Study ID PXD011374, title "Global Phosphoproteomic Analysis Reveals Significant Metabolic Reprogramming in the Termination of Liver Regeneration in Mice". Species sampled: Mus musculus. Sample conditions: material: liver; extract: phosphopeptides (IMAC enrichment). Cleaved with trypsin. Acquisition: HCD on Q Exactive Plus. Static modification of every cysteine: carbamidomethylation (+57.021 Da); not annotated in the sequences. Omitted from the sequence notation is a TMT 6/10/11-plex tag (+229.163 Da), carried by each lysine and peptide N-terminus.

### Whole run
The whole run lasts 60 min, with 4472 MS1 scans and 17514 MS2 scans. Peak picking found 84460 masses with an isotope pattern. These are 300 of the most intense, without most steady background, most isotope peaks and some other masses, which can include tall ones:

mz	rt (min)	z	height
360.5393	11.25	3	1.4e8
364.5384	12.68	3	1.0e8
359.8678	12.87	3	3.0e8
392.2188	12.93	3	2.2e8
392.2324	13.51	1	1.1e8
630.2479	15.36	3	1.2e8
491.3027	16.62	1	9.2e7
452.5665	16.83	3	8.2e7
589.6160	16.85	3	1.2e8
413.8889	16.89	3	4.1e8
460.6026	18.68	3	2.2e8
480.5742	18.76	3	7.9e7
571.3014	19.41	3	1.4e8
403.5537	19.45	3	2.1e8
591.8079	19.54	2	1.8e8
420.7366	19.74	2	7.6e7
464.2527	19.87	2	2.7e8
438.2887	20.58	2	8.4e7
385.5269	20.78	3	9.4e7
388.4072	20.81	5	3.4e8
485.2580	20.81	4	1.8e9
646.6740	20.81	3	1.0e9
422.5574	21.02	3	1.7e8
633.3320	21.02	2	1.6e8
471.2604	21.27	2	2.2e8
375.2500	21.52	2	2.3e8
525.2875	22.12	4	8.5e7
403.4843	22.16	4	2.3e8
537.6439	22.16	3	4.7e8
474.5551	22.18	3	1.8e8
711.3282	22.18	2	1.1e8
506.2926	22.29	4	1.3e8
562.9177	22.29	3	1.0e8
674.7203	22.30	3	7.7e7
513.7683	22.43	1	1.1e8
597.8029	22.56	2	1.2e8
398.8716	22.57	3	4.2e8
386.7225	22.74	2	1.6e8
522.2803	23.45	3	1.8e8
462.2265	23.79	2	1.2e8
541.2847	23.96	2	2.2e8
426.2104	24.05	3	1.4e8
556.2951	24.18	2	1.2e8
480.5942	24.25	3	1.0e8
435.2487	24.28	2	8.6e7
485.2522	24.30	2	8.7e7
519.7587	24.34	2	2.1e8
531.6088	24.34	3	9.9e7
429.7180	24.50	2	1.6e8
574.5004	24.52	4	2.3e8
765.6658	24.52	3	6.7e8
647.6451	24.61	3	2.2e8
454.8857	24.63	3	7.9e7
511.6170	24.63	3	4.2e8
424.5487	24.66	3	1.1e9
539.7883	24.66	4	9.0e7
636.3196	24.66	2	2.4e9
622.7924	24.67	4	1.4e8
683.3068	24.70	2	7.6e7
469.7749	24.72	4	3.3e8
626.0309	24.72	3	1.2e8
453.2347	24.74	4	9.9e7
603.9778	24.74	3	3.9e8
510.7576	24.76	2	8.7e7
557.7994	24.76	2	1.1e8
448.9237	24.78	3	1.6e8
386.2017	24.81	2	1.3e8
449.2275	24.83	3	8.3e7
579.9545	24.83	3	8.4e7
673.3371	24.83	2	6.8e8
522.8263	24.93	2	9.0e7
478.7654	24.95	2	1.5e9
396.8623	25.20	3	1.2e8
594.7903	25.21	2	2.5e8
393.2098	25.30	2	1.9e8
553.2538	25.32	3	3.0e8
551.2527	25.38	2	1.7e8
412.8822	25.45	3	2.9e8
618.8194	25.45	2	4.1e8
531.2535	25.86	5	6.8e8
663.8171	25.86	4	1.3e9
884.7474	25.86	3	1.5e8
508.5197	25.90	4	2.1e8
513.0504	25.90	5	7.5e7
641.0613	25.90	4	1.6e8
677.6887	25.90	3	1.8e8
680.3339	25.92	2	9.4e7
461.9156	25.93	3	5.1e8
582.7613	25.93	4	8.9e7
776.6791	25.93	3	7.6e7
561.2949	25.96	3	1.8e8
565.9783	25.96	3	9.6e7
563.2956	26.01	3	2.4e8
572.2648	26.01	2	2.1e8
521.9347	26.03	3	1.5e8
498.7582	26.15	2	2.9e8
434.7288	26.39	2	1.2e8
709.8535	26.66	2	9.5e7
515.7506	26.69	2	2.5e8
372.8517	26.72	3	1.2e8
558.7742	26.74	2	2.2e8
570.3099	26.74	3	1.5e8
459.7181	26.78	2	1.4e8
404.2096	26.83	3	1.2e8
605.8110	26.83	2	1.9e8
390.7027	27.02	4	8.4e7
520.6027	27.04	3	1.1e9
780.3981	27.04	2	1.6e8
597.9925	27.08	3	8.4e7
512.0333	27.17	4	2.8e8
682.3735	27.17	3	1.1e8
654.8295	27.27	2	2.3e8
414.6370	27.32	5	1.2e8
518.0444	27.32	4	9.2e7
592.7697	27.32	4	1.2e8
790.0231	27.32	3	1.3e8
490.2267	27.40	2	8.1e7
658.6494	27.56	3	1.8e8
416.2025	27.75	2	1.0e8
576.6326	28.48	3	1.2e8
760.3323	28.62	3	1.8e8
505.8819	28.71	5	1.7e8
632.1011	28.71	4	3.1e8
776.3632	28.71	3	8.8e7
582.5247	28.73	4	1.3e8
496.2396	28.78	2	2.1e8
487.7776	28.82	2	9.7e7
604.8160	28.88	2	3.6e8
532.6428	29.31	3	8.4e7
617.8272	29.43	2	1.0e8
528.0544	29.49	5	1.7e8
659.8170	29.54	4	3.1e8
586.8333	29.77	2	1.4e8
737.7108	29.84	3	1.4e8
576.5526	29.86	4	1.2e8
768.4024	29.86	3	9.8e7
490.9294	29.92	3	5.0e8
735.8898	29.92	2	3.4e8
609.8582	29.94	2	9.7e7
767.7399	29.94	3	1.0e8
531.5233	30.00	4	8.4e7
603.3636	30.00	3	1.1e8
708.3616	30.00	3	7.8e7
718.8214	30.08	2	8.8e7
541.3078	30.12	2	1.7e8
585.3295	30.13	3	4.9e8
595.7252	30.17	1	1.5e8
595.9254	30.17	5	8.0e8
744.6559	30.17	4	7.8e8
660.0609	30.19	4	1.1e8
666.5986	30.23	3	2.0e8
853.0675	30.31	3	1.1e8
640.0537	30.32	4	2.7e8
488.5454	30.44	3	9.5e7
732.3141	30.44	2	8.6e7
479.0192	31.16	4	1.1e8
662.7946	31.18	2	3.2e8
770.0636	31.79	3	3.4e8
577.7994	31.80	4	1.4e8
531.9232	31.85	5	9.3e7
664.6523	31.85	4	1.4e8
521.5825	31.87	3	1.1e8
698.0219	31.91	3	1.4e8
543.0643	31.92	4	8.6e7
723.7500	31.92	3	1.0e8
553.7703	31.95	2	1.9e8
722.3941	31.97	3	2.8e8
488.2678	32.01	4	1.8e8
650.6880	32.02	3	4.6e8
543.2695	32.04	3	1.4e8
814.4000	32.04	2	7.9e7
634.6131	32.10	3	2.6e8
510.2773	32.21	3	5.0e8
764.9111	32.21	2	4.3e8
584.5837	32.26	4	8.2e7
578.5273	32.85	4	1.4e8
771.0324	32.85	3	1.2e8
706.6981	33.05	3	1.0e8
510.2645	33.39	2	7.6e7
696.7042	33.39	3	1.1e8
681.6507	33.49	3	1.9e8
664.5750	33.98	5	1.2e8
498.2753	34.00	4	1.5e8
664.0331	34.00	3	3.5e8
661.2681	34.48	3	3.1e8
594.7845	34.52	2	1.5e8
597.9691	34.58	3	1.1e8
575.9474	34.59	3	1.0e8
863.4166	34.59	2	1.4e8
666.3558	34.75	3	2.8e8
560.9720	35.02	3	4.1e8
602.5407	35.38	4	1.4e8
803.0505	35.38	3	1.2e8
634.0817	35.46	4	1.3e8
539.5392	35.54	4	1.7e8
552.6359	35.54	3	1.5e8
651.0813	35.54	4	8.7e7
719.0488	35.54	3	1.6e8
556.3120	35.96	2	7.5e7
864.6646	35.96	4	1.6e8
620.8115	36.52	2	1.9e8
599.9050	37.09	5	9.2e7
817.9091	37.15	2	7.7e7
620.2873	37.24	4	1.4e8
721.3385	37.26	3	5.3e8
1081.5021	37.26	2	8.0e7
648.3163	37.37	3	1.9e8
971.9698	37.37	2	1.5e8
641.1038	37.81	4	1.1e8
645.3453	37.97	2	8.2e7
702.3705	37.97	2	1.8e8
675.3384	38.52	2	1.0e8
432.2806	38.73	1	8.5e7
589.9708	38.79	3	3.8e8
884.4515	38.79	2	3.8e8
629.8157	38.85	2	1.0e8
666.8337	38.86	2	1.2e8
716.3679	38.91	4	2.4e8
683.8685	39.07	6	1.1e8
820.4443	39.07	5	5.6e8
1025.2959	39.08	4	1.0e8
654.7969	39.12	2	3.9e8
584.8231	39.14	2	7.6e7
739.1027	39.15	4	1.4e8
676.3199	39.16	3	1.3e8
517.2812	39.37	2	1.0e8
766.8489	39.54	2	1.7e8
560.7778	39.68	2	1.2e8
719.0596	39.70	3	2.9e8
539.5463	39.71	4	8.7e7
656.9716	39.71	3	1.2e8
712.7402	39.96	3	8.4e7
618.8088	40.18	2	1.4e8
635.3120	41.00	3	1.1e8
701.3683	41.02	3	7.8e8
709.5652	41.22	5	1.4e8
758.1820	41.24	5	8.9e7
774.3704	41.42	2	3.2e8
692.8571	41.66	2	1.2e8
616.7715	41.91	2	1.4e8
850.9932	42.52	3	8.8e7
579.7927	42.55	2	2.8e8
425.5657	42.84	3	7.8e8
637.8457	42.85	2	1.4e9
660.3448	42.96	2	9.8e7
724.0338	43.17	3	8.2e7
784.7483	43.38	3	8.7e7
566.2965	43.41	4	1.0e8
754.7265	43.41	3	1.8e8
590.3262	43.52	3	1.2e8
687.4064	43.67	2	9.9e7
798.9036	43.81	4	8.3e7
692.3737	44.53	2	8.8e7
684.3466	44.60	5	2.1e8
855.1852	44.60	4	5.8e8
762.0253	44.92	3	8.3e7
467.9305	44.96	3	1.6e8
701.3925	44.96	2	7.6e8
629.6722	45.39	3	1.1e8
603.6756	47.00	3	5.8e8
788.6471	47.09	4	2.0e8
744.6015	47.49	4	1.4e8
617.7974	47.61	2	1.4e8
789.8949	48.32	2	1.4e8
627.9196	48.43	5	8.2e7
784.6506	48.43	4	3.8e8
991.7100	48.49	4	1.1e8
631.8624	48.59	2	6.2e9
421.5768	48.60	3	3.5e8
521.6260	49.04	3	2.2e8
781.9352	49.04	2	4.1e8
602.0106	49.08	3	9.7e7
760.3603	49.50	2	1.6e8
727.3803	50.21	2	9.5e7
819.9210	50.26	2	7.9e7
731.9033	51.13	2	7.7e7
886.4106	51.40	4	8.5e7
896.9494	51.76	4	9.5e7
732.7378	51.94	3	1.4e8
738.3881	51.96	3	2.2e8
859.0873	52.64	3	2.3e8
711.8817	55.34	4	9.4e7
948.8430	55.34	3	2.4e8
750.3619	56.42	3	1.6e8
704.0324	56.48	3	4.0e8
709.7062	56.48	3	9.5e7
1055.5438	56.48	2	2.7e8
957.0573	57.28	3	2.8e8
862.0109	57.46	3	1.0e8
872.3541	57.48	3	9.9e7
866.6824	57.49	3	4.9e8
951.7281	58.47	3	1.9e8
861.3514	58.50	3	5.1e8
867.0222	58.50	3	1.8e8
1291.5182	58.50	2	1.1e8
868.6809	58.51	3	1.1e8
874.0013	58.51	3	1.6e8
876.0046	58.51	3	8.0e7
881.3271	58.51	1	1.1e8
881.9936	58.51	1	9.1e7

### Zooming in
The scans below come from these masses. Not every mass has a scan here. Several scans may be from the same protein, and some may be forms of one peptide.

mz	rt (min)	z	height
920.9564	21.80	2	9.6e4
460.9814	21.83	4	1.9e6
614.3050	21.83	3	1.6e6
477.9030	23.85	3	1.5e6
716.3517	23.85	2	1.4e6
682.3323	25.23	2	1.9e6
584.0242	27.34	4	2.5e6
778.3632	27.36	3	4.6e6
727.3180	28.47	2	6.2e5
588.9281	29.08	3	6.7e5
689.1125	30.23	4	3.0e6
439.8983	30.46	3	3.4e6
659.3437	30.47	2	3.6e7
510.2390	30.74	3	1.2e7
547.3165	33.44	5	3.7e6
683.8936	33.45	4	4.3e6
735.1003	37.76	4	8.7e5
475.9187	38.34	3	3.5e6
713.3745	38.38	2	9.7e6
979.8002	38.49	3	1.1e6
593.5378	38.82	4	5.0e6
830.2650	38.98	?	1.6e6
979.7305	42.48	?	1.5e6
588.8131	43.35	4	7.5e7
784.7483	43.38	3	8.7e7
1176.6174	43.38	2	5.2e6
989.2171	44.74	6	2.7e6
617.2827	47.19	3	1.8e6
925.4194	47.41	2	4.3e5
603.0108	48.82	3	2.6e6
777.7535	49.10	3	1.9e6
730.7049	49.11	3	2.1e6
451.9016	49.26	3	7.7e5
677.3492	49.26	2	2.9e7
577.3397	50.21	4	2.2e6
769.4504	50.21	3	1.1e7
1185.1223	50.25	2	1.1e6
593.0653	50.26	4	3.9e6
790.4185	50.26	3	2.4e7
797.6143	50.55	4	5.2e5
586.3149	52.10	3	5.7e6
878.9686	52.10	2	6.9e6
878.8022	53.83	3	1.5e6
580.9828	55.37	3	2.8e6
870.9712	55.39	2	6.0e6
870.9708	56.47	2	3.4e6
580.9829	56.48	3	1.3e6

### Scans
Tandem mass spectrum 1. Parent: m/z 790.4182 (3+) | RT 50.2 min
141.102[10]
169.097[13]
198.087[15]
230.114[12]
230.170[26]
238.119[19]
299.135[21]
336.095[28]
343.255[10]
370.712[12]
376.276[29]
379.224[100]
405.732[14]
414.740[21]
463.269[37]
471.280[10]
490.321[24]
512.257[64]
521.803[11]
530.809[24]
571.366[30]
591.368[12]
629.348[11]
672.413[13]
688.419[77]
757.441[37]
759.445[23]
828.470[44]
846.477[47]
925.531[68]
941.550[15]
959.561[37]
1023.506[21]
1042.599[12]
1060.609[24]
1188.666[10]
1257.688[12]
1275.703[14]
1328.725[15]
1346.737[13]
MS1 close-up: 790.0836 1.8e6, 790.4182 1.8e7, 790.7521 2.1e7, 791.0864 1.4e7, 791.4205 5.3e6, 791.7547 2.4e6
Potential peptides:
1. ILDTSSLTQSAPAS[Phospho]PTNK (prob. 0.99)
From: Regulatory-associated protein of mTOR (Rptor, Q8K4Q0)
Fragment assignments:
141.102 → internal AP-CO
169.097 → internal AP
230.114 → internal TQ
230.170 → cleaved tag
336.095 → internal PAS[Phospho]
343.255 → b1
376.276 → y1
379.224 → y5-H3PO4++
414.740 → y6-H3PO4++
463.269 → y7-H3PO4++
490.321 → y2
512.257 → y7++
571.366 → b3
591.368 → y3
672.413 → b4
688.419 → y4
757.441 → y5-H3PO4
759.445 → b5
828.470 → b6-H2O
846.477 → b6
925.531 → y7-H3PO4
941.550 → b7-H2O
959.561 → b7
1023.506 → y7
1042.599 → b8-H2O
1060.609 → b8
1188.666 → b9
1257.688 → b10-H2O
1275.703 → b10
1328.725 → b11-H2O
1346.737 → b11

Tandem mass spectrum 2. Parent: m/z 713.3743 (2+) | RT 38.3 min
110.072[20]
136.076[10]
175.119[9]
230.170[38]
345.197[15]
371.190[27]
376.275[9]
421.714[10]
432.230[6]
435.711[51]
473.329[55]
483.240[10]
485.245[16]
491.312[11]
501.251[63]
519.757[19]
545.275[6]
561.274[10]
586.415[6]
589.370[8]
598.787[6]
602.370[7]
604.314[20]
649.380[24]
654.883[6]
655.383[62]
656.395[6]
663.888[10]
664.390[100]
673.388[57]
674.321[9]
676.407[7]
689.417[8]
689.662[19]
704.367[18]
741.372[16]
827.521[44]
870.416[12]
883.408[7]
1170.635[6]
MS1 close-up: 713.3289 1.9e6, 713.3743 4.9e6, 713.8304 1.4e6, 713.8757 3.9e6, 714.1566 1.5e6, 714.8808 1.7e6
Potential peptides:
1. DSS[Phospho]PGSLPK (prob. 0.99)
From: Probable ATP-dependent RNA helicase DDX20 (Ddx20, Q9JJY4)
Fragment assignments:
230.170 → cleaved tag
345.197 → b1
376.275 → y1
432.230 → b2
473.329 → y2
501.251 → b3-H3PO4
586.415 → y3
664.390 → prec-H3PO4++
704.367 → prec-H2O++
827.521 → y6

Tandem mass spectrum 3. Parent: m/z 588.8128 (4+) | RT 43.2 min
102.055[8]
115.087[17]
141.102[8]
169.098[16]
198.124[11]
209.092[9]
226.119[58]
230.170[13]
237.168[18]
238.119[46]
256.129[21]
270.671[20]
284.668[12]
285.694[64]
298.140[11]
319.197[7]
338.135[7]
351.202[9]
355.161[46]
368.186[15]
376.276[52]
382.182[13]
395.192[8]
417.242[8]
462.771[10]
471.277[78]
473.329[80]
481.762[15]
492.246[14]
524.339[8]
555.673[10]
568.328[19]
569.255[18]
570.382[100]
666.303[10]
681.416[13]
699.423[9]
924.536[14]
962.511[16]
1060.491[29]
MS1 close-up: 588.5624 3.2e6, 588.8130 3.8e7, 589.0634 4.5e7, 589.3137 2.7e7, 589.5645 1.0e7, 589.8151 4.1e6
Potential peptides:
1. SAT[Phospho]PPPAEPASLPQEPPK (prob. 0.65)
2. S[Phospho]ATPPPAEPASLPQEPPK (prob. 0.25)
Same sequence; the site is what is uncertain.
From: Ras GTPase-activating protein-binding protein 2 (G3bp2, Q3U931)
Fragment assignments for the first candidate:
102.055 → imm E
141.102 → internal PA-CO
169.098 → internal PA
198.124 → internal PQ-CO
226.119 → internal PQ
230.170 → cleaved tag
237.168 → y2++
238.119 → internal PAS-H2O
256.129 → internal PAS
285.694 → y3++
298.140 → internal PAE
355.161 → internal PQE
376.276 → y1
395.192 → internal PPAE
462.771 → y6++
471.277 → b3-H3PO4
473.329 → y2
492.246 → internal PPPAE
568.328 → b4-H3PO4
569.255 → b3
570.382 → y3
666.303 → b4
681.416 → y4-H2O
699.423 → y4
924.536 → y6
962.511 → b8-H3PO4
1060.491 → b8

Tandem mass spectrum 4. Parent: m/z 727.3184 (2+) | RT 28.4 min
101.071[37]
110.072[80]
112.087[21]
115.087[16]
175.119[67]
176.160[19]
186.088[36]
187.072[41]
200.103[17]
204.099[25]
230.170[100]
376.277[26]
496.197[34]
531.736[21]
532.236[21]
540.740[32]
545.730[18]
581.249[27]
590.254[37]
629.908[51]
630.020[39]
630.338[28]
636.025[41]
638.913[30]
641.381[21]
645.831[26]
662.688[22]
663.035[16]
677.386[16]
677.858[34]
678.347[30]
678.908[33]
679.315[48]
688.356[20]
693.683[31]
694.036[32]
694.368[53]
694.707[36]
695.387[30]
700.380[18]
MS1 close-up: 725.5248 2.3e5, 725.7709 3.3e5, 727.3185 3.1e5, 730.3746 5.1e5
Potential peptides: unidentified

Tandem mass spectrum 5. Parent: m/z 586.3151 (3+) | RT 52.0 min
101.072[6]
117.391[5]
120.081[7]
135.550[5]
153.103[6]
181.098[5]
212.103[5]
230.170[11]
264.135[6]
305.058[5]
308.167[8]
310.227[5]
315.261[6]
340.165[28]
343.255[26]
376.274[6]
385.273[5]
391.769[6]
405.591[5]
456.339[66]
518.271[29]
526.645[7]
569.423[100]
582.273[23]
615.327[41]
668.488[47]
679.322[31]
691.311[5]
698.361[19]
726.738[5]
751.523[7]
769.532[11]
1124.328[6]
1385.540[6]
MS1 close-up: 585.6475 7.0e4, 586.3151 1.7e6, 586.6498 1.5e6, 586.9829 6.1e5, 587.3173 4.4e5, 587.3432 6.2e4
Potential peptides:
1. ILIVTQT[Phospho]PPYM[Oxidation]R (prob. 0.99)
From: La-related protein 1 (Larp1, Q6ZQ58)
Fragment assignments:
101.072 → imm Q
230.170 → cleaved tag
308.167 → y5-CH4SO++
315.261 → a1
340.165 → y5++
343.255 → b1
456.339 → b2
518.271 → y4-CH4SO
569.423 → b3
582.273 → y4
615.327 → y5-CH4SO
668.488 → b4
679.322 → y5
751.523 → b5-H2O
769.532 → b5

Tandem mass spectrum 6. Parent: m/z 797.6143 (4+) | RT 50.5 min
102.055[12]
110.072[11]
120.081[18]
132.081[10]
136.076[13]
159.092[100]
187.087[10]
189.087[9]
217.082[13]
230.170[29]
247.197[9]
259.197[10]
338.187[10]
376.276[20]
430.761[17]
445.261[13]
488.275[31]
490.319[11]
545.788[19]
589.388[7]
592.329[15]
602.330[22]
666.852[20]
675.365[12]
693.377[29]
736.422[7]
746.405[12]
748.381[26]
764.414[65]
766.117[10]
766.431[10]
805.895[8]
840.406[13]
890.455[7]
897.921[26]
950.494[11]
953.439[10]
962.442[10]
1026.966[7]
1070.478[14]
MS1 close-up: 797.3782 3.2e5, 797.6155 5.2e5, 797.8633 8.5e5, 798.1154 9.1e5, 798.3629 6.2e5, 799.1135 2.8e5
Potential peptides:
1. NTFTAWSEEDS[Phospho]DYEIDDRDVNK (prob. 0.90)
From: La-related protein 1 (Larp1, Q6ZQ58)
Fragment assignments:
102.055 → imm E
120.081 → imm F
136.076 → imm Y
159.092 → imm W
189.087 → internal SE-CO
217.082 → internal SE
230.170 → cleaved tag
376.276 → y1
430.761 → y5++
445.261 → b2
488.275 → y6++
490.319 → y2
545.788 → y7++
589.388 → y3
592.329 → b3
602.330 → y8++
666.852 → y9++
675.365 → b4-H2O
693.377 → b4
736.422 → a5
746.405 → b5-H2O
748.381 → y10++
764.414 → b5
805.895 → y11++
840.406 → y12-H3PO4++
897.921 → y13-H3PO4++
950.494 → b6
962.442 → y14-H3PO4++
1026.966 → y15-H3PO4++
1070.478 → y16-H3PO4++

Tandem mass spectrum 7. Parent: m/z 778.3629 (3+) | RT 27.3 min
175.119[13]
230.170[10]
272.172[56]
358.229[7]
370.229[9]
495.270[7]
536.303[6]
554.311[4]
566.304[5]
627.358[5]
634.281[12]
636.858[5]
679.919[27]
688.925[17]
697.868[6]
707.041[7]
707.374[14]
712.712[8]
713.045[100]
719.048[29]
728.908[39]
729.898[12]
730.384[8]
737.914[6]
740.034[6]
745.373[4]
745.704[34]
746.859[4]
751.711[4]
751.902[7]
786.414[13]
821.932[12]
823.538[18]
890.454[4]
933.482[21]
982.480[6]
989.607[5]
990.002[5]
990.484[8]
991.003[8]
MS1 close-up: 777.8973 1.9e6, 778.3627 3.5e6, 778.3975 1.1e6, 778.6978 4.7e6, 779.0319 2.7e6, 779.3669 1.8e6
Potential peptides:
1. QHYQKETES[Phospho]APGS[Phospho]PR (prob. 0.90)
2. QHYQKET[Phospho]ESAPGS[Phospho]PR (prob. 0.10)
Same sequence; the site is what is uncertain.
From: La-related protein 1 (Larp1, Q6ZQ58)
Fragment assignments for the first candidate:
175.119 → y1
230.170 → cleaved tag
272.172 → y2
358.229 → b1
495.270 → y5-H3PO4
566.304 → y6-H3PO4
636.858 → b6++
745.704 → prec-H3PO4+++
751.902 → b8++
786.414 → b4
821.932 → b10-H3PO4++
982.480 → b13-H3PO4++

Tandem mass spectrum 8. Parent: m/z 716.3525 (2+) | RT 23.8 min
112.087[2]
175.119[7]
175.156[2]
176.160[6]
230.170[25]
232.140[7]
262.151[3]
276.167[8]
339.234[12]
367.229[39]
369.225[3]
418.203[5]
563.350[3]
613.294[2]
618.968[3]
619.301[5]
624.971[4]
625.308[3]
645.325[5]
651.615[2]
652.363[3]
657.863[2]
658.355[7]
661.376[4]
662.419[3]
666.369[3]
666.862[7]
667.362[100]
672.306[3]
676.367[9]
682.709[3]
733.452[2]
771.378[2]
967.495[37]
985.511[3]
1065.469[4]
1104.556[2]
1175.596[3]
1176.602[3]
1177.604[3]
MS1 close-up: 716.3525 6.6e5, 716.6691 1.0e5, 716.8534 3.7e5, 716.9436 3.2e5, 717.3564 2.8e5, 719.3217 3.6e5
Potential peptides:
1. HPVVAGGS[Phospho]GEGR (prob. 0.99)
From: La-related protein 1 (Larp1, Q6ZQ58)
Fragment assignments:
112.087 → imm R-NH3
175.119 → y1
230.170 → cleaved tag
232.140 → y2
339.234 → a1
367.229 → b1
418.203 → y4
563.350 → b3
662.419 → b4
667.362 → prec-H3PO4++
672.306 → y8-H3PO4
733.452 → b5
771.378 → y9-H3PO4
967.495 → y11-H3PO4
1065.469 → y11

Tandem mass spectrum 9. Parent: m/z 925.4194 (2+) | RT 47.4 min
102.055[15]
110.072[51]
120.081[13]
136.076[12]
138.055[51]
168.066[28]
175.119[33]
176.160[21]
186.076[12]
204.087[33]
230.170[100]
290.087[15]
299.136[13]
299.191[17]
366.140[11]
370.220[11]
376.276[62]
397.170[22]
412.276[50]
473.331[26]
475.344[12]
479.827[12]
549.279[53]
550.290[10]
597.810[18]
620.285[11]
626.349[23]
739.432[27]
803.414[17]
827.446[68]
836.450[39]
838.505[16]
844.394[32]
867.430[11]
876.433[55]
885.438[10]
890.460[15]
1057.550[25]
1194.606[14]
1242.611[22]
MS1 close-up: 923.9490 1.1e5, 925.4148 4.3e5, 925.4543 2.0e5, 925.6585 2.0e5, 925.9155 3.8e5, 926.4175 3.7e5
Potential peptides:
1. S[Phospho]LPTTVPES[Phospho]PNYR (prob. 0.80)
2. S[Phospho]LPTT[Phospho]VPESPNYR (prob. 0.05)
Same sequence; the site is what is uncertain.
From: La-related protein 1 (Larp1, Q6ZQ58)
Fragment assignments for the first candidate:
102.055 → imm E
136.076 → imm Y
175.119 → y1
230.170 → cleaved tag
397.170 → b1
412.276 → b2-H3PO4
549.279 → y4
844.394 → y7-H3PO4
876.433 → prec-H3PO4++
890.460 → b6-H2O
1242.611 → y11-H3PO4

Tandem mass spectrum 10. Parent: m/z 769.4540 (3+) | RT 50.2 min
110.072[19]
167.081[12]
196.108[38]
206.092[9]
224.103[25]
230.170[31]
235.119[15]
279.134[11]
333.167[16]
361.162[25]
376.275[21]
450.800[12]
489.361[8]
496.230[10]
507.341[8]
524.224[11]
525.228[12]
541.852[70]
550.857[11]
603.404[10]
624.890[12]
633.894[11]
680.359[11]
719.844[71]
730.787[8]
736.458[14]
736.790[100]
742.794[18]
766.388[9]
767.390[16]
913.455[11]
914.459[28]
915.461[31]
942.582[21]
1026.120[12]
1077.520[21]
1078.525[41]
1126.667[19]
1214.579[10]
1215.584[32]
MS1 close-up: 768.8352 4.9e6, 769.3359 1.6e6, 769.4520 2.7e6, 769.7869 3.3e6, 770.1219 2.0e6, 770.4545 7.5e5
Potential peptides:
1. EALKIS[Phospho]PSPELNLK (prob. 0.95)
From: Zinc finger protein 638 (Znf638, Q61464)
Fragment assignments:
230.170 → cleaved tag
376.275 → y1
450.800 → b4++
489.361 → y2
507.341 → b5++
541.852 → b6-H3PO4++
603.404 → y3
633.894 → b8-H3PO4++
736.790 → prec-H3PO4+++
942.582 → y6
1126.667 → y8

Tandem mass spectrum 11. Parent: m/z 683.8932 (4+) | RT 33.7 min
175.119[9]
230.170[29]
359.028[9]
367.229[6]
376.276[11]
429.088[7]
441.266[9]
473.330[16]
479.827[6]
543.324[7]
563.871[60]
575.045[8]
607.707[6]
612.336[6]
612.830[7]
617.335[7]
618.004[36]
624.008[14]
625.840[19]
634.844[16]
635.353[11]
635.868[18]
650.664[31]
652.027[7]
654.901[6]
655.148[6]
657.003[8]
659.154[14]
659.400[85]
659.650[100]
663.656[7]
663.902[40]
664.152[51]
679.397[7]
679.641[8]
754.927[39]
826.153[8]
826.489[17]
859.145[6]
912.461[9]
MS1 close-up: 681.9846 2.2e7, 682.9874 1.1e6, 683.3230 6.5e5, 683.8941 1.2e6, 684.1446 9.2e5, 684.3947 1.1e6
Potential peptides:
1. HTETVDKGLS[Phospho]PAQKPK (prob. 0.90)
From: Zinc finger protein 638 (Znf638, Q61464)
Fragment assignments:
230.170 → cleaved tag
367.229 → b1
376.276 → y1
473.330 → y2
479.827 → y4++
563.871 → y6++
607.707 → y10+++
659.400 → prec-H3PO4++++
659.650 → prec-H3PO4++++ iso1
679.397 → prec-H2O++++
679.641 → prec-NH3++++
754.927 → b10-H3PO4++
912.461 → b6

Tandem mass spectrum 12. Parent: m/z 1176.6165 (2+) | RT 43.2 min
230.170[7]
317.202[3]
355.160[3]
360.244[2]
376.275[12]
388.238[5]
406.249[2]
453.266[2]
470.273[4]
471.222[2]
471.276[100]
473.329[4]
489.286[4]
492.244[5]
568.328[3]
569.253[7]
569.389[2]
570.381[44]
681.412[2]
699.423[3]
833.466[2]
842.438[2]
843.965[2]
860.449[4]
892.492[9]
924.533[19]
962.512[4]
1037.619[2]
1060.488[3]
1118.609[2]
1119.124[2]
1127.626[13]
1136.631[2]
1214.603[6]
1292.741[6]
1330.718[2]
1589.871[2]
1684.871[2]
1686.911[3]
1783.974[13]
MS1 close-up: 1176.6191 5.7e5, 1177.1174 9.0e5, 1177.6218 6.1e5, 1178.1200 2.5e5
Potential peptides:
1. SAT[Phospho]PPPAEPASLPQEPPK (prob. 0.99)
From: Ras GTPase-activating protein-binding protein 2 (G3bp2, Q3U931)
Fragment assignments:
230.170 → cleaved tag
317.202 → b1
355.160 → internal PQE
360.244 → a2
376.275 → y1
388.238 → b2
471.276 → b3-H3PO4
473.329 → y2
492.244 → internal PPPAE
568.328 → b4-H3PO4
569.253 → b3
570.381 → y3
681.412 → y4-H2O
699.423 → y4
833.466 → b7-H3PO4
843.965 → y14++
892.492 → y15++
924.533 → y6
962.512 → b8-H3PO4
1037.619 → y7
1060.488 → b8
1127.626 → prec-H3PO4++
1292.741 → y10
1330.718 → b12-H3PO4
1589.871 → y13
1684.871 → b15-H3PO4
1686.911 → y14
1783.974 → y15

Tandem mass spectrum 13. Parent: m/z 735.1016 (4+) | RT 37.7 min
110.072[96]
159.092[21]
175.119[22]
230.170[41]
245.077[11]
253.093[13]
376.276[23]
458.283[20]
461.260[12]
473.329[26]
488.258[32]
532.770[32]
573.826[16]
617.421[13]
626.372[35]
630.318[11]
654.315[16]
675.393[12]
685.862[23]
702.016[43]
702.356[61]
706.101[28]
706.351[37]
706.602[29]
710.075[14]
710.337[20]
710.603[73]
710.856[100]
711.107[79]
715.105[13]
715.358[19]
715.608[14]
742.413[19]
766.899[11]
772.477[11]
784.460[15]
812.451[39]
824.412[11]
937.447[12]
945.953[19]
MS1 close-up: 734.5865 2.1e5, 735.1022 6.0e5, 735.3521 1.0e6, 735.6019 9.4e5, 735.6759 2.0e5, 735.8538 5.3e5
Potential peptides:
1. VEPAWHDQDETSS[Phospho]VKSDGAGGAR (prob. 0.35)
2. VEPAWHDQDETS[Phospho]SVKSDGAGGAR (prob. 0.25)
3. VEPAWHDQDET[Phospho]SSVKSDGAGGAR (prob. 0.20)
4. VEPAWHDQDETSSVKS[Phospho]DGAGGAR (prob. 0.05)
Same sequence; the site is what is uncertain.
From: La-related protein 1 (Larp1, Q6ZQ58)
Fragment assignments for the first candidate:
110.072 → imm H
159.092 → imm W
175.119 → y1
230.170 → cleaved tag
458.283 → b2
488.258 → y6
532.770 → b7++
573.826 → y10++
626.372 → b4
654.315 → b9++
710.603 → prec-H3PO4++++
710.856 → prec-H3PO4++++ iso1
711.107 → prec-H3PO4++++ iso2
766.899 → y14-H3PO4++
784.460 → a5
812.451 → b5
824.412 → y15-H3PO4++
945.953 → y17-H3PO4++

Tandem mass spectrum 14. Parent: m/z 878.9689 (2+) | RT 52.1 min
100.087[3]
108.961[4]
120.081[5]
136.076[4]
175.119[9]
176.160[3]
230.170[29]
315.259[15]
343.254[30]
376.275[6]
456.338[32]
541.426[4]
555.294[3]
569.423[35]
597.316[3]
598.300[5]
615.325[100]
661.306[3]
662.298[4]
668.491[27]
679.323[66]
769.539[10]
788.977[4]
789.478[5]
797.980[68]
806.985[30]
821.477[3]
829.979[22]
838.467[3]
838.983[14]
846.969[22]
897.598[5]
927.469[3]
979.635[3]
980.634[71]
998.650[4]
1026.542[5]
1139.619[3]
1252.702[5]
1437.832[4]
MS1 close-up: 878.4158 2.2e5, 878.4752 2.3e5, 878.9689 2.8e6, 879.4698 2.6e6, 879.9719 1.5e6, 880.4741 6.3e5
Same neutral mass as scan 5, in a different charge state and at about the same time. Recurring here: that scan's b1, b2, b3, b4, b5 and y5.
Potential peptides:
1. ILIVTQT[Phospho]PPYM[Oxidation]R (prob. 0.99)
From: La-related protein 1 (Larp1, Q6ZQ58)
Fragment assignments:
136.076 → imm Y
175.119 → y1
230.170 → cleaved tag
315.259 → a1
343.254 → b1
456.338 → b2
541.426 → a3
569.423 → b3
615.325 → y5-CH4SO
662.298 → y5-NH3
668.491 → b4
679.323 → y5
769.539 → b5
829.979 → prec-H3PO4++
846.969 → prec-CH4SO++
897.598 → b6
980.634 → b7-H3PO4

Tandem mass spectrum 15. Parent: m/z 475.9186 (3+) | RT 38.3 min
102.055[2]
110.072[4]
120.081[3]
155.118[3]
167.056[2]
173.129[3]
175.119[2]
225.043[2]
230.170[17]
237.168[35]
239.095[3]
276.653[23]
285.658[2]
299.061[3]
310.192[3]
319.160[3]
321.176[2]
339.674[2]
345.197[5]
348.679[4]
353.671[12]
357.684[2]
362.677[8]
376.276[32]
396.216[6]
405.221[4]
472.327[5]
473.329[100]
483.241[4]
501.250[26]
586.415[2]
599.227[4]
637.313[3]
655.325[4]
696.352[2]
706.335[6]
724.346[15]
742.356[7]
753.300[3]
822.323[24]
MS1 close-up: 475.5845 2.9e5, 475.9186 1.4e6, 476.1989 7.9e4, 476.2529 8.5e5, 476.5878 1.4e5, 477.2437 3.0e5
The same neutral mass as scan 2, in a different charge state and at about the same time. Shared peaks include that scan's b1, y1, y2 and y3.
Potential peptides:
1. DSS[Phospho]PGSLPK (prob. 0.70)
2. DS[Phospho]SPGSLPK (prob. 0.30)
Same sequence; the site is what is uncertain.
From: Probable ATP-dependent RNA helicase DDX20 (Ddx20, Q9JJY4)
Fragment assignments for the first candidate:
230.170 → cleaved tag
237.168 → y2++
345.197 → b1
376.276 → y1
473.329 → y2
501.250 → b3-H3PO4
586.415 → y3
599.227 → b3
655.325 → b5-H3PO4
742.356 → b6-H3PO4
753.300 → b5
822.323 → b6-H2O

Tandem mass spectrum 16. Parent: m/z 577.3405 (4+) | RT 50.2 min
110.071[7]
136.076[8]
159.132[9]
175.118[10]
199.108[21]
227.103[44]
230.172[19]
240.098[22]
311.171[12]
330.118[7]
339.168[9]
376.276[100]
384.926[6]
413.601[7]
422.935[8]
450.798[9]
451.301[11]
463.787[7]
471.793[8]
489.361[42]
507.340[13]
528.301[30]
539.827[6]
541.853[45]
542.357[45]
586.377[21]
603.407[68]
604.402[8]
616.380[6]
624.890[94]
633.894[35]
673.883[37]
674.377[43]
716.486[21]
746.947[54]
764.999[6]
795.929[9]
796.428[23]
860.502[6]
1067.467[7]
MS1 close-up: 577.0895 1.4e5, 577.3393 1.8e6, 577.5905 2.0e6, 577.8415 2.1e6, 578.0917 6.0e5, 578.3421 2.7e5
Same neutral mass as scan 10, in a different charge state and at about the same time. Recurring here: scan 10's b4++, b5++, y1, y2 and y3.
Potential peptides:
1. EALKIS[Phospho]PSPELNLK (prob. 0.90)
2. EALKISPS[Phospho]PELNLK (prob. 0.05)
Same sequence; the site is what is uncertain.
From: Zinc finger protein 638 (Znf638, Q61464)
Fragment assignments for the first candidate:
199.108 → internal PE-CO
227.103 → internal PE
230.172 → cleaved tag
376.276 → y1
450.798 → b4++
471.793 → y6++
489.361 → y2
507.340 → b5++
541.853 → b6-H3PO4++
542.357 → b6-H3PO4++ iso1
586.377 → y3-NH3
603.407 → y3
633.894 → b8-H3PO4++
673.883 → b8-H2O++
716.486 → y4
746.947 → b10-H3PO4++
795.929 → b10++
860.502 → b12-H3PO4++

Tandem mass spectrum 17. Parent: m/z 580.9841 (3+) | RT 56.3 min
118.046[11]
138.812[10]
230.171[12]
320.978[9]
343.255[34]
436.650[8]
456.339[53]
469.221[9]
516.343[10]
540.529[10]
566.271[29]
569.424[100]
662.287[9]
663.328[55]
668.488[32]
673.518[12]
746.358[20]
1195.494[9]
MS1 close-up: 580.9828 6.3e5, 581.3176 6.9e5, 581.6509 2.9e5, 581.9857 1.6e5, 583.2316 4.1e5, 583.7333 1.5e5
Relative to scan 14, the neutral mass is about 15.99 Da lighter. Shared peaks include scan 14's b1, b2, b3 and b4. Shifted by that mass: that scan's y5 to 663.328.
Potential peptides:
1. ILIVTQT[Phospho]PPYMR (prob. 0.95)
From: La-related protein 1 (Larp1, Q6ZQ58)
Fragment assignments:
230.171 → cleaved tag
343.255 → b1
456.339 → b2
469.221 → y3
566.271 → y4
569.424 → b3
663.328 → y5
668.488 → b4
746.358 → y6-H3PO4

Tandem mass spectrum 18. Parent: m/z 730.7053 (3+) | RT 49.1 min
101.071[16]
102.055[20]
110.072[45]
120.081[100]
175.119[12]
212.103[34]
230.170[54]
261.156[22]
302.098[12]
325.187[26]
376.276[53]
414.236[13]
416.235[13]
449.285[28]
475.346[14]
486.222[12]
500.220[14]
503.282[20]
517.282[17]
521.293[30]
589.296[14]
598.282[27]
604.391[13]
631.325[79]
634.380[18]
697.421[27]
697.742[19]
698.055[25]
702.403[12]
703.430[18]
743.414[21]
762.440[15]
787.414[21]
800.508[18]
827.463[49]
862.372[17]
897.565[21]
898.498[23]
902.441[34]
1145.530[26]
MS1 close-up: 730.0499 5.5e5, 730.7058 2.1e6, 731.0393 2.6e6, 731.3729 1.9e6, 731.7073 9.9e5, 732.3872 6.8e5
Potential peptides:
1. WDDESHIT[Phospho]PPVEVK (prob. 0.95)
From: Zinc finger protein 638 (Znf638, Q61464)
Fragment assignments:
102.055 → imm E
110.072 → imm H
230.170 → cleaved tag
376.276 → y1
449.285 → y6++
475.346 → y2
500.220 → b6++
503.282 → a2
598.282 → b8-H3PO4++
604.391 → y3
698.055 → prec-H3PO4+++
800.508 → y5
862.372 → b5
897.565 → y6

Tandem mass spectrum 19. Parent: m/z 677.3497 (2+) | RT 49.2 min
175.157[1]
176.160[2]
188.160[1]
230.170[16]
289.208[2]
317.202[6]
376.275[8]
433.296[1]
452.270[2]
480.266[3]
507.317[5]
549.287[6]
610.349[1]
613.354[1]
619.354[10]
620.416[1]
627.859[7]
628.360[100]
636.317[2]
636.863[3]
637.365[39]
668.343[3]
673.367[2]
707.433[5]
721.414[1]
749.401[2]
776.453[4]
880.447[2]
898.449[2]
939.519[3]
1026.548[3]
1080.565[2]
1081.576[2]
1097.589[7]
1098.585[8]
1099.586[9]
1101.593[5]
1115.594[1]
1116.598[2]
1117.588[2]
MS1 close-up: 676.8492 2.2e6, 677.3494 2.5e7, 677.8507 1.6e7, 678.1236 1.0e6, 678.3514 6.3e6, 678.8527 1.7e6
Potential peptides:
1. SYS[Phospho]SLMK (prob. 0.98)
From: Coiled-coil domain-containing protein 25 (Ccdc25, Q78PG9)
Fragment assignments:
230.170 → cleaved tag
289.208 → a1
317.202 → b1
376.275 → y1
452.270 → a2
480.266 → b2
507.317 → y2
549.287 → b3-H3PO4
628.360 → prec-H3PO4++
636.317 → b4-H3PO4
668.343 → prec-H2O++
707.433 → y4
749.401 → b5-H3PO4
776.453 → y5-H3PO4
880.447 → b6-H3PO4
939.519 → y6-H3PO4

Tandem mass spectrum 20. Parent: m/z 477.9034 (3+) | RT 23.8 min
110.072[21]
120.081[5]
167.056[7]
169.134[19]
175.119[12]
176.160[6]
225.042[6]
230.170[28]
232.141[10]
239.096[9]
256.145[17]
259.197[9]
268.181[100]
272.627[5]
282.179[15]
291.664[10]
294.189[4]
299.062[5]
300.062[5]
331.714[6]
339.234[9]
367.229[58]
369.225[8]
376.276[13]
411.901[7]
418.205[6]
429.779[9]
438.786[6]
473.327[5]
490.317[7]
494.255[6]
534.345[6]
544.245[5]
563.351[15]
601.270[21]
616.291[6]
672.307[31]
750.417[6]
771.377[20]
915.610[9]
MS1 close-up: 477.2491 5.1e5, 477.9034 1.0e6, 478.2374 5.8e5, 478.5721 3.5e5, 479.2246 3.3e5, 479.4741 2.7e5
Same neutral mass as scan 8, in a different charge state and at about the same time. Shared peaks include that scan's b1, b3, y1, y2 and y4.
Potential peptides:
1. HPVVAGGS[Phospho]GEGR (prob. 0.99)
From: La-related protein 1 (Larp1, Q6ZQ58)
Fragment assignments:
110.072 → imm H
175.119 → y1
230.170 → cleaved tag
232.141 → y2
272.627 → y6-H3PO4++
282.179 → b3++
331.714 → b4++
339.234 → a1
367.229 → b1
418.205 → y4
544.245 → y6-H3PO4
563.351 → b3
601.270 → y7-H3PO4
672.307 → y8-H3PO4
771.377 → y9-H3PO4

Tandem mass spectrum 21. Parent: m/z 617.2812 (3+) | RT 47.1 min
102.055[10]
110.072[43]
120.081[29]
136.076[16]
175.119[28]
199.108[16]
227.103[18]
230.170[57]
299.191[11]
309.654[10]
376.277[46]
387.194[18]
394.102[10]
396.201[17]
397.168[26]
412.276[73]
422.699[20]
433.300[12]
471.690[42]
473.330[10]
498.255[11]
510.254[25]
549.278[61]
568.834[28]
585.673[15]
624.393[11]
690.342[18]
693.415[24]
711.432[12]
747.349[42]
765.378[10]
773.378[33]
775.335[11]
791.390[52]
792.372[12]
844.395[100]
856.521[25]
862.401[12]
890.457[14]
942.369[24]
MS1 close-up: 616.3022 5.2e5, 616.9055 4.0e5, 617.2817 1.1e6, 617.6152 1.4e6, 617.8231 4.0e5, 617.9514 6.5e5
Potential peptides:
1. S[Phospho]LPTTVPES[Phospho]PNYR (prob. 0.99)
From: La-related protein 1 (Larp1, Q6ZQ58)
Fragment assignments:
102.055 → imm E
136.076 → imm Y
175.119 → y1
199.108 → internal PT
227.103 → internal PE
230.170 → cleaved tag
309.654 → y5-H3PO4++
394.102 → internal PES[Phospho]
397.168 → b1
412.276 → b2-H3PO4
422.699 → y7-H3PO4++
471.690 → y7++
510.254 → b2
549.278 → y4
690.342 → b4-H2O
711.432 → b5-H3PO4
747.349 → y6-H3PO4
791.390 → b5-H2O
844.395 → y7-H3PO4
890.457 → b6-H2O
942.369 → y7

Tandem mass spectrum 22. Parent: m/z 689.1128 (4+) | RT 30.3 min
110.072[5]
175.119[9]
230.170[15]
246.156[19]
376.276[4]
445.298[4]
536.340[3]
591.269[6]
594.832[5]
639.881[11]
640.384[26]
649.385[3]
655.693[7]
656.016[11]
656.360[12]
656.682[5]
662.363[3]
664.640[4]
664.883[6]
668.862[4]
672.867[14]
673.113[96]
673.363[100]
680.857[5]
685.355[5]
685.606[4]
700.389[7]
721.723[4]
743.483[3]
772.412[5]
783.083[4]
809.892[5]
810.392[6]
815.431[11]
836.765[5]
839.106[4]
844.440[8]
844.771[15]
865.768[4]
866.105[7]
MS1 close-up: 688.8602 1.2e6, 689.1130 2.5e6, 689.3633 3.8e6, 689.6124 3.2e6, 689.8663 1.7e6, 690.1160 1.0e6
Potential peptides:
1. SM[Oxidation]VNTKPEKAEEDSEEAR (prob. 0.60)
From: Hsp90 co-chaperone Cdc37 (Cdc37, Q61081), if the peptide is right
Fragment assignments:
175.119 → y1
230.170 → cleaved tag
246.156 → y2
591.269 → y5
672.867 → b8-NH3++
673.113 → prec-CH4SO++++
673.363 → prec-CH4SO++++ iso1
721.723 → b13+++
809.892 → y12++
810.392 → y12++ iso1
836.765 → b16+++

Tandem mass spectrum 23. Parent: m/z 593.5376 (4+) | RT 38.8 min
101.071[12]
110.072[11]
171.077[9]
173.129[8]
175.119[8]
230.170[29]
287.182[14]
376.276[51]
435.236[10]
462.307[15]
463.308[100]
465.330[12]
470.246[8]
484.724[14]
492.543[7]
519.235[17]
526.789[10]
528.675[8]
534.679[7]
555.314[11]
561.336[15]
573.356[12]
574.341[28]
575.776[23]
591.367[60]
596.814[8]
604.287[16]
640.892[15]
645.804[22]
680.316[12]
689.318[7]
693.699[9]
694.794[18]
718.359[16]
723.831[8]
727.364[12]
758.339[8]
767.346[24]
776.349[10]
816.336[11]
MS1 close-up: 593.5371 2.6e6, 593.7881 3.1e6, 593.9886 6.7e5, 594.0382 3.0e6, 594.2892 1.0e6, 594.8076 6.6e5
Potential peptides:
1. RAQS[Phospho]TDS[Phospho]LGTSSSLQSK (prob. 0.60)
2. RAQST[Phospho]DS[Phospho]LGTSSSLQSK (prob. 0.30)
Same sequence; the site is what is uncertain.
From: Rab GTPase-binding effector protein 1 (Rabep1, O35551)
Fragment assignments for the first candidate:
101.071 → imm Q
230.170 → cleaved tag
287.182 → y3-H2O++
376.276 → y1
463.308 → y2
484.724 → b6++
519.235 → b7-H3PO4++
573.356 → y3-H2O
574.341 → y3-NH3
575.776 → b8-H3PO4++
591.367 → y3
604.287 → b9-H3PO4++
694.794 → b10-H2O++

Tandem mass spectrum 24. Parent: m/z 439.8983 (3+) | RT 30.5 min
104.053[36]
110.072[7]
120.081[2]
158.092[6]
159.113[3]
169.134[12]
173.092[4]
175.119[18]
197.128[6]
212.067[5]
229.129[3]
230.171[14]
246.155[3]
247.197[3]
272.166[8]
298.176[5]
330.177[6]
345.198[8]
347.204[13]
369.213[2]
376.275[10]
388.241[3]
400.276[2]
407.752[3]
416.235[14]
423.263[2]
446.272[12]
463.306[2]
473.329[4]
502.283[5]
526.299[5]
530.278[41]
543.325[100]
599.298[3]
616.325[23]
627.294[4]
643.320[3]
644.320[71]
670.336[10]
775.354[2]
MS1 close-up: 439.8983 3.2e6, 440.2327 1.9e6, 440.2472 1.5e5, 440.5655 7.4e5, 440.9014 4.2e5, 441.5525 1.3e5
Potential peptides:
1. DANNMPVTAR (prob. 0.99)
From: a variant or close relative of Peroxiredoxin-6 (Prdx6, O08709)
Fragment assignments:
104.053 → imm M
158.092 → y1-NH3
169.134 → internal PV-CO
173.092 → internal TA
175.119 → y1
197.128 → internal PV
229.129 → y2-NH3
230.171 → cleaved tag
246.155 → y2
272.166 → y5++
298.176 → internal PVT
330.177 → y3-NH3
345.198 → b1
347.204 → y3
369.213 → internal PVTA
388.241 → a2
416.235 → b2
446.272 → y4
502.283 → a3
526.299 → y5-NH3
530.278 → b3
543.325 → y5
616.325 → a4
627.294 → b4-NH3
644.320 → b4
775.354 → b5

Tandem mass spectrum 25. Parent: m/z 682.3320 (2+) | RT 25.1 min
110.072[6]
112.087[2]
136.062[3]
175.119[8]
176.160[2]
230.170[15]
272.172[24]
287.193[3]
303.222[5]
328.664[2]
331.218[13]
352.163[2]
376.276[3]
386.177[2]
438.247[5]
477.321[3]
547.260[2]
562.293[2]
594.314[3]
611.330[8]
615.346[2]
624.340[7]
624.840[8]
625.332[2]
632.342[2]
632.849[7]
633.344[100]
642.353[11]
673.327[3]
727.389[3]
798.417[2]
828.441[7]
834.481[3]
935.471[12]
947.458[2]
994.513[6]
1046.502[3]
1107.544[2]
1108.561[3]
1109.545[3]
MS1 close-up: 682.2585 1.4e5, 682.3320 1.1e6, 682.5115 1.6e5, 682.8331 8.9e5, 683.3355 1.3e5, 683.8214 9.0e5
Potential peptides:
1. TPGNQTPS[Phospho]PR (prob. 0.99)
From: Probable ATP-dependent RNA helicase DDX20 (Ddx20, Q9JJY4)
Fragment assignments:
112.087 → imm R-NH3
175.119 → y1
230.170 → cleaved tag
272.172 → y2
303.222 → a1
331.218 → b1
438.247 → y4-H3PO4
633.344 → prec-H3PO4++
673.327 → prec-H2O++
727.389 → b5
828.441 → b6
935.471 → y9-H3PO4
994.513 → b8-H3PO4

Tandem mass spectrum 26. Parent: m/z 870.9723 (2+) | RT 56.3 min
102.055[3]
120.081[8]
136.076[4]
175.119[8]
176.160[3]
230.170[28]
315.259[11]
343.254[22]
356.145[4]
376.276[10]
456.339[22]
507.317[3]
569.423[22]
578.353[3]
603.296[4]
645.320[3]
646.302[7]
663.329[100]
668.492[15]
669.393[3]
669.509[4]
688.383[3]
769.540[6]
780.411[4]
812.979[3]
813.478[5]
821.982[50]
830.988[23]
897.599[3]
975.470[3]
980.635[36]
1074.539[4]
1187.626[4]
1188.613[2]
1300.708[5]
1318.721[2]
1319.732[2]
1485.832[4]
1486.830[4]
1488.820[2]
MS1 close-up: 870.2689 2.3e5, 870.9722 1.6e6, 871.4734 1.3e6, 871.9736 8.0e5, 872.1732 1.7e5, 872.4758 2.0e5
Same neutral mass as scan 17, at another charge and at about the same time. Recurring here: that scan's b1, b2, b3, b4 and y5.
Potential peptides:
1. ILIVTQT[Phospho]PPYMR (prob. 0.99)
From: La-related protein 1 (Larp1, Q6ZQ58)
Fragment assignments:
136.076 → imm Y
175.119 → y1
230.170 → cleaved tag
315.259 → a1
343.254 → b1
456.339 → b2
569.423 → b3
646.302 → y5-NH3
663.329 → y5
668.492 → b4
769.540 → b5
821.982 → prec-H3PO4++
897.599 → b6
975.470 → y8-H3PO4
980.635 → b7-H3PO4
1074.539 → y9-H3PO4
1187.626 → y10-H3PO4
1300.708 → y11-H3PO4

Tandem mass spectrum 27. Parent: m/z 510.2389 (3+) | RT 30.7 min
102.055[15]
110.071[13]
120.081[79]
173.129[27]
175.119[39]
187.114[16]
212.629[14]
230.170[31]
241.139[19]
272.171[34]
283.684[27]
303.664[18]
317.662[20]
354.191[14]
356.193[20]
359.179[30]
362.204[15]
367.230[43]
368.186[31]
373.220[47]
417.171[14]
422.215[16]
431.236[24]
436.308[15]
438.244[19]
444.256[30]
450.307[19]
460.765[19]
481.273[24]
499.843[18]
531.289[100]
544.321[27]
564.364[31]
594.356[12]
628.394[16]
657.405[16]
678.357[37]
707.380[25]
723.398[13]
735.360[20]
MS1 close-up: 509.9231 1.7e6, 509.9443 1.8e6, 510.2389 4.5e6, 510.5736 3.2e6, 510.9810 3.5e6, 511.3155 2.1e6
Potential peptides:
1. HSS[Phospho]ETFSAPTR (prob. 0.50)
2. HS[Phospho]SETFSAPTR (prob. 0.35)
3. HSSET[Phospho]FSAPTR (prob. 0.15)
Same sequence; the site is what is uncertain.
From: Insulin receptor substrate 1 (Irs1, P35569)
Fragment assignments for the first candidate:
102.055 → imm E
110.071 → imm H
120.081 → imm F
175.119 → y1
187.114 → y3++
230.170 → cleaved tag
356.193 → y3-NH3
367.230 → b1
373.220 → y3
417.171 → b5-H2O++
444.256 → y4
531.289 → y5
678.357 → y6

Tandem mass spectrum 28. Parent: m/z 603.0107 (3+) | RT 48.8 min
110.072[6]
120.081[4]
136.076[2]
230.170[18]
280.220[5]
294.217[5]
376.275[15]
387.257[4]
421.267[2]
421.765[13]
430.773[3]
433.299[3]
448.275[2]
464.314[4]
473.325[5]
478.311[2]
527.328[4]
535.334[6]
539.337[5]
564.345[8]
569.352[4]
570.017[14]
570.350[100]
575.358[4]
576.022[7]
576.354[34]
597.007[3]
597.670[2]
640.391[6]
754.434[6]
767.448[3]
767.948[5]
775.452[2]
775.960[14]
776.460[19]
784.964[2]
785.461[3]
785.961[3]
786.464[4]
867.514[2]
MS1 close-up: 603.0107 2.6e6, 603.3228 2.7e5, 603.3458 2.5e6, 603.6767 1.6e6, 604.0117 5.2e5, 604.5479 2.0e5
Potential peptides:
1. KWS[Phospho]LNTYK (prob. 0.99)
From: Arfaptin-1 (Arfip1, G5E8V9)
Fragment assignments:
136.076 → imm Y
230.170 → cleaved tag
294.217 → b1++
376.275 → y1
387.257 → b2++
421.765 → b3-H3PO4++
478.311 → b4-H3PO4++
535.334 → b5-H3PO4++
539.337 → y2
570.350 → prec-H3PO4+++
597.007 → prec-H2O+++
640.391 → y3
754.434 → y4
867.514 → y5

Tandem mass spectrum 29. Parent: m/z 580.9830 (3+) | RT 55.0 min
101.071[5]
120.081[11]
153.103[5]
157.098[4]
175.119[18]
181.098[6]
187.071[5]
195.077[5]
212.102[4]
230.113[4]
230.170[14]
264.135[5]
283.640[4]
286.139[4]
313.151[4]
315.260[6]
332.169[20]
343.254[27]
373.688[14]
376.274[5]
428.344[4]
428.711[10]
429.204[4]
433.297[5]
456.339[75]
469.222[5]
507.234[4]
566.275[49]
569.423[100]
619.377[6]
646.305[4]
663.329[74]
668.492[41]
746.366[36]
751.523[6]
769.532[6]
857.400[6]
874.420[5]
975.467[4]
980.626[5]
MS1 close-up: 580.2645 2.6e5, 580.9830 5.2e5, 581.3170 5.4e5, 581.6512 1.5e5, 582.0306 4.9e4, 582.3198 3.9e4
Same neutral mass as scan 26, in a different charge state. Shared peaks include that scan's b1, b2, b3, b4, b5, y1 and y5.
Potential peptides:
1. ILIVTQT[Phospho]PPYMR (prob. 0.99)
From: La-related protein 1 (Larp1, Q6ZQ58)
Fragment assignments:
101.071 → imm Q
175.119 → y1
212.102 → internal TQ-H2O
230.113 → internal TQ
230.170 → cleaved tag
283.640 → y4++
315.260 → a1
332.169 → y5++
343.254 → b1
373.688 → y6-H3PO4++
428.344 → a2
429.204 → y10+++
456.339 → b2
469.222 → y3
566.275 → y4
569.423 → b3
646.305 → y5-NH3
663.329 → y5
668.492 → b4
746.366 → y6-H3PO4
751.523 → b5-H2O
769.532 → b5
874.420 → y7-H3PO4
975.467 → y8-H3PO4
980.626 → b7-H3PO4

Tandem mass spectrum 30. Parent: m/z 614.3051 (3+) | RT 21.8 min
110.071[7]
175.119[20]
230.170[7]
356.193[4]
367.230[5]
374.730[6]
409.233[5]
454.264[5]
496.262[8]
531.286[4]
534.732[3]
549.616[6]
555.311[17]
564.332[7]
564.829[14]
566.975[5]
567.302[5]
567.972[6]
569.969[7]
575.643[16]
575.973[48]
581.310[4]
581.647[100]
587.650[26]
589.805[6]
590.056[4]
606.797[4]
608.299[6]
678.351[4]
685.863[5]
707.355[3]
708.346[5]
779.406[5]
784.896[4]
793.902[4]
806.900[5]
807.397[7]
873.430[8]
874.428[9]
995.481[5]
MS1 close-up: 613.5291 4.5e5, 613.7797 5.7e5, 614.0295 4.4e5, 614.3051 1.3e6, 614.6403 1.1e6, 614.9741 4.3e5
Potential peptides:
1. RRHS[Phospho]SETFSAPTR (prob. 0.98)
From: Insulin receptor substrate 1 (Irs1, P35569)
Fragment assignments:
110.071 → imm H
175.119 → y1
230.170 → cleaved tag
356.193 → y3-NH3
374.730 → b4-H3PO4++
531.286 → y5
581.647 → prec-H3PO4+++
608.299 → prec-H2O+++
678.351 → y6
685.863 → b10-H3PO4++
779.406 → y7
995.481 → y9

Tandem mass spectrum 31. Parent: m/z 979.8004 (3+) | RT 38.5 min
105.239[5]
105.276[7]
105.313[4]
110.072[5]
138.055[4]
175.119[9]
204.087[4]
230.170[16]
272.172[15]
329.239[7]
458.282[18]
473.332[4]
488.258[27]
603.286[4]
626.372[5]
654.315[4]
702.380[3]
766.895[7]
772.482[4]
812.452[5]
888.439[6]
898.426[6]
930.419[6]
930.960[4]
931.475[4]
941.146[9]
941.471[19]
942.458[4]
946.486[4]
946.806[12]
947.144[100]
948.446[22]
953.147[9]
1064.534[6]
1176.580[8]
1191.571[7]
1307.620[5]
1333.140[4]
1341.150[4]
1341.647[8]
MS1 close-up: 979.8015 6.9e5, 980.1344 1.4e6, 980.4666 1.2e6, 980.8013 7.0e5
Potential peptides:
1. VEPAWHDQDETS[Phospho]SVKSDGAGGAR (prob. 0.30)
2. VEPAWHDQDETSS[Phospho]VKSDGAGGAR (prob. 0.30)
3. VEPAWHDQDETSSVKS[Phospho]DGAGGAR (prob. 0.15)
4. VEPAWHDQDET[Phospho]SSVKSDGAGGAR (prob. 0.15)
Same sequence; the site is what is uncertain.
From: La-related protein 1 (Larp1, Q6ZQ58)
Fragment assignments for the first candidate:
110.072 → imm H
175.119 → y1
230.170 → cleaved tag
329.239 → b1
458.282 → b2
488.258 → y6
603.286 → y7
626.372 → b4
654.315 → b9++
702.380 → y13-H3PO4++
766.895 → y14-H3PO4++
812.452 → b5
888.439 → y16-H3PO4++
947.144 → prec-H3PO4+++
1064.534 → b7
1176.580 → b17-H3PO4++
1191.571 → y21-H3PO4++
1307.620 → b9
1333.140 → b22-H3PO4++

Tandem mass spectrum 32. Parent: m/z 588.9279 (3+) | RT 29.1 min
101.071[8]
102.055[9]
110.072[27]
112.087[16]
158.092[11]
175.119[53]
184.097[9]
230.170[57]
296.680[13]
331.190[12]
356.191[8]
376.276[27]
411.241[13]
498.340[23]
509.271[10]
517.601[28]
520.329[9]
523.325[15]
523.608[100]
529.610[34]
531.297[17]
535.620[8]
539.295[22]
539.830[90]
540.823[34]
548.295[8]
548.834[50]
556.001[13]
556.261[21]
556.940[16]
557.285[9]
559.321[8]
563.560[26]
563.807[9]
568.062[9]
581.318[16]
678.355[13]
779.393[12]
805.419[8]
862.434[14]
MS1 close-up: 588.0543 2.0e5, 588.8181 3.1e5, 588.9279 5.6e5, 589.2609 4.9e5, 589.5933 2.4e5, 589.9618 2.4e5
Compared with scan 30, this peptide measures about 76.13 Da lighter. Recurring here: scan 30's y1, y5, y6 and y7.
Potential peptides:
1. RHS[Phospho]S[Phospho]ETFSAPTR (prob. 0.85)
2. RHS[Phospho]SET[Phospho]FSAPTR (prob. 0.10)
Same sequence; the site is what is uncertain.
From: Insulin receptor substrate 1 (Irs1, P35569)
Fragment assignments for the first candidate:
102.055 → imm E
110.072 → imm H
112.087 → imm R-NH3
158.092 → y1-NH3
175.119 → y1
230.170 → cleaved tag
296.680 → b3-H3PO4++
356.191 → y3-NH3
523.325 → b2
531.297 → y5
556.261 → prec-H3PO4+++
678.355 → y6
779.393 → y7

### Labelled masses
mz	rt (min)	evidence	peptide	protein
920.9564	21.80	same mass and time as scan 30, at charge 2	RRHS[Phospho]SETFSAPTR	Irs1
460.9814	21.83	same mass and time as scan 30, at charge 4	RRHS[Phospho]SETFSAPTR	Irs1
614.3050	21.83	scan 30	RRHS[Phospho]SETFSAPTR	Irs1
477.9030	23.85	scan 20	HPVVAGGS[Phospho]GEGR	Larp1
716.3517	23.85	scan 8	HPVVAGGS[Phospho]GEGR	Larp1
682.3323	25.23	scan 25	TPGNQTPS[Phospho]PR	Ddx20
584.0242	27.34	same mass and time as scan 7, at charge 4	QHYQKETES[Phospho]APGS[Phospho]PR (site uncertain)	Larp1
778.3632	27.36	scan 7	QHYQKETES[Phospho]APGS[Phospho]PR (site uncertain)	Larp1
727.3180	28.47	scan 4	no label	-
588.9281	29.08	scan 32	RHS[Phospho]S[Phospho]ETFSAPTR (site uncertain)	Irs1
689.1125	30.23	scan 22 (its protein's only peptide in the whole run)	SM[Oxidation]VNTKPEKAEEDSEEAR (uncertain)	Cdc37, if the peptide is right (rests on one peptide)
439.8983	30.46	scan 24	DANNMPVTAR	a variant or close relative of Prdx6
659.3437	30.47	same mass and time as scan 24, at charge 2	DANNMPVTAR	a variant or close relative of Prdx6
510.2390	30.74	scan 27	HSS[Phospho]ETFSAPTR (site uncertain)	Irs1
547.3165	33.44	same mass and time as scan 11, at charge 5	HTETVDKGLS[Phospho]PAQKPK	Znf638
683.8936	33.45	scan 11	HTETVDKGLS[Phospho]PAQKPK	Znf638
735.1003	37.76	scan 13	VEPAWHDQDETSS[Phospho]VKSDGAGGAR (site uncertain)	Larp1
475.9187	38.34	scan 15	DSS[Phospho]PGSLPK (site uncertain)	Ddx20
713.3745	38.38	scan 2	DSS[Phospho]PGSLPK	Ddx20
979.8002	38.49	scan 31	VEPAWHDQDETS[Phospho]SVKSDGAGGAR (site uncertain)	Larp1
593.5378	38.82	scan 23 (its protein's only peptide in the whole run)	RAQS[Phospho]TDS[Phospho]LGTSSSLQSK (site uncertain)	Rabep1 (rests on one peptide)
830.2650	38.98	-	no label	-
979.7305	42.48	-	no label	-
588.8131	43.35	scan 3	SAT[Phospho]PPPAEPASLPQEPPK (site uncertain)	G3bp2
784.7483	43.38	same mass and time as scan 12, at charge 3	SAT[Phospho]PPPAEPASLPQEPPK	G3bp2
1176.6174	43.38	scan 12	SAT[Phospho]PPPAEPASLPQEPPK	G3bp2
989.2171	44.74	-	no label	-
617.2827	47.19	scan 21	S[Phospho]LPTTVPES[Phospho]PNYR	Larp1
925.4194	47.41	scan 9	S[Phospho]LPTTVPES[Phospho]PNYR (site uncertain)	Larp1
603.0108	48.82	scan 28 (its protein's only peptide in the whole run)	KWS[Phospho]LNTYK	Arfip1 (rests on one peptide)
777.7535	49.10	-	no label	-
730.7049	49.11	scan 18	WDDESHIT[Phospho]PPVEVK	Znf638
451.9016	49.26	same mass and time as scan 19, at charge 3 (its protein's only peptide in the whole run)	SYS[Phospho]SLMK	Ccdc25 (rests on one peptide)
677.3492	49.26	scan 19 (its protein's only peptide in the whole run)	SYS[Phospho]SLMK	Ccdc25 (rests on one peptide)
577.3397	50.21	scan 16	EALKIS[Phospho]PSPELNLK (site uncertain)	Znf638
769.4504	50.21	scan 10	EALKIS[Phospho]PSPELNLK	Znf638
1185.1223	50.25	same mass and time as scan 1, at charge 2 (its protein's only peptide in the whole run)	ILDTSSLTQSAPAS[Phospho]PTNK	Rptor (rests on one peptide)
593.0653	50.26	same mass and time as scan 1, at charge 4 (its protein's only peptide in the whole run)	ILDTSSLTQSAPAS[Phospho]PTNK	Rptor (rests on one peptide)
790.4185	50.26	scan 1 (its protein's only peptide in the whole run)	ILDTSSLTQSAPAS[Phospho]PTNK	Rptor (rests on one peptide)
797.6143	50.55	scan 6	NTFTAWSEEDS[Phospho]DYEIDDRDVNK	Larp1
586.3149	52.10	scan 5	ILIVTQT[Phospho]PPYM[Oxidation]R	Larp1
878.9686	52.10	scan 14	ILIVTQT[Phospho]PPYM[Oxidation]R	Larp1
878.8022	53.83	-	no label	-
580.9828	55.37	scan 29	ILIVTQT[Phospho]PPYMR	Larp1
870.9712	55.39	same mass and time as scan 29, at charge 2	ILIVTQT[Phospho]PPYMR	Larp1
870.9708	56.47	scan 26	ILIVTQT[Phospho]PPYMR	Larp1
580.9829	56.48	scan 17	ILIVTQT[Phospho]PPYMR	Larp1

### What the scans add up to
- Scans 2, 15 and 25: 2 peptides of Probable ATP-dependent RNA helicase DDX20 (Ddx20, Q9JJY4). These scans cover residues 489-498 and 567-575 of its 825 residues.
- Scans 5, 6, 7, 8, 9, 13, 14, 17, 20, 21, 26, 29 and 31: 6 peptides of La-related protein 1 (Larp1, Q6ZQ58). These scans cover residues 287-309, 486-500, 598-631, 743-755 and 1016-1027 of its 1072 residues.
- Scans 10, 11, 16 and 18: 3 peptides of Zinc finger protein 638 (Znf638, Q61464). These scans cover residues 104-117, 597-612 and 1564-1577 of its 1960 residues.
- Scans 27, 30 and 32: 3 peptides of Insulin receptor substrate 1 (Irs1, P35569). These scans cover residues 1093-1105 of its 1233 residues.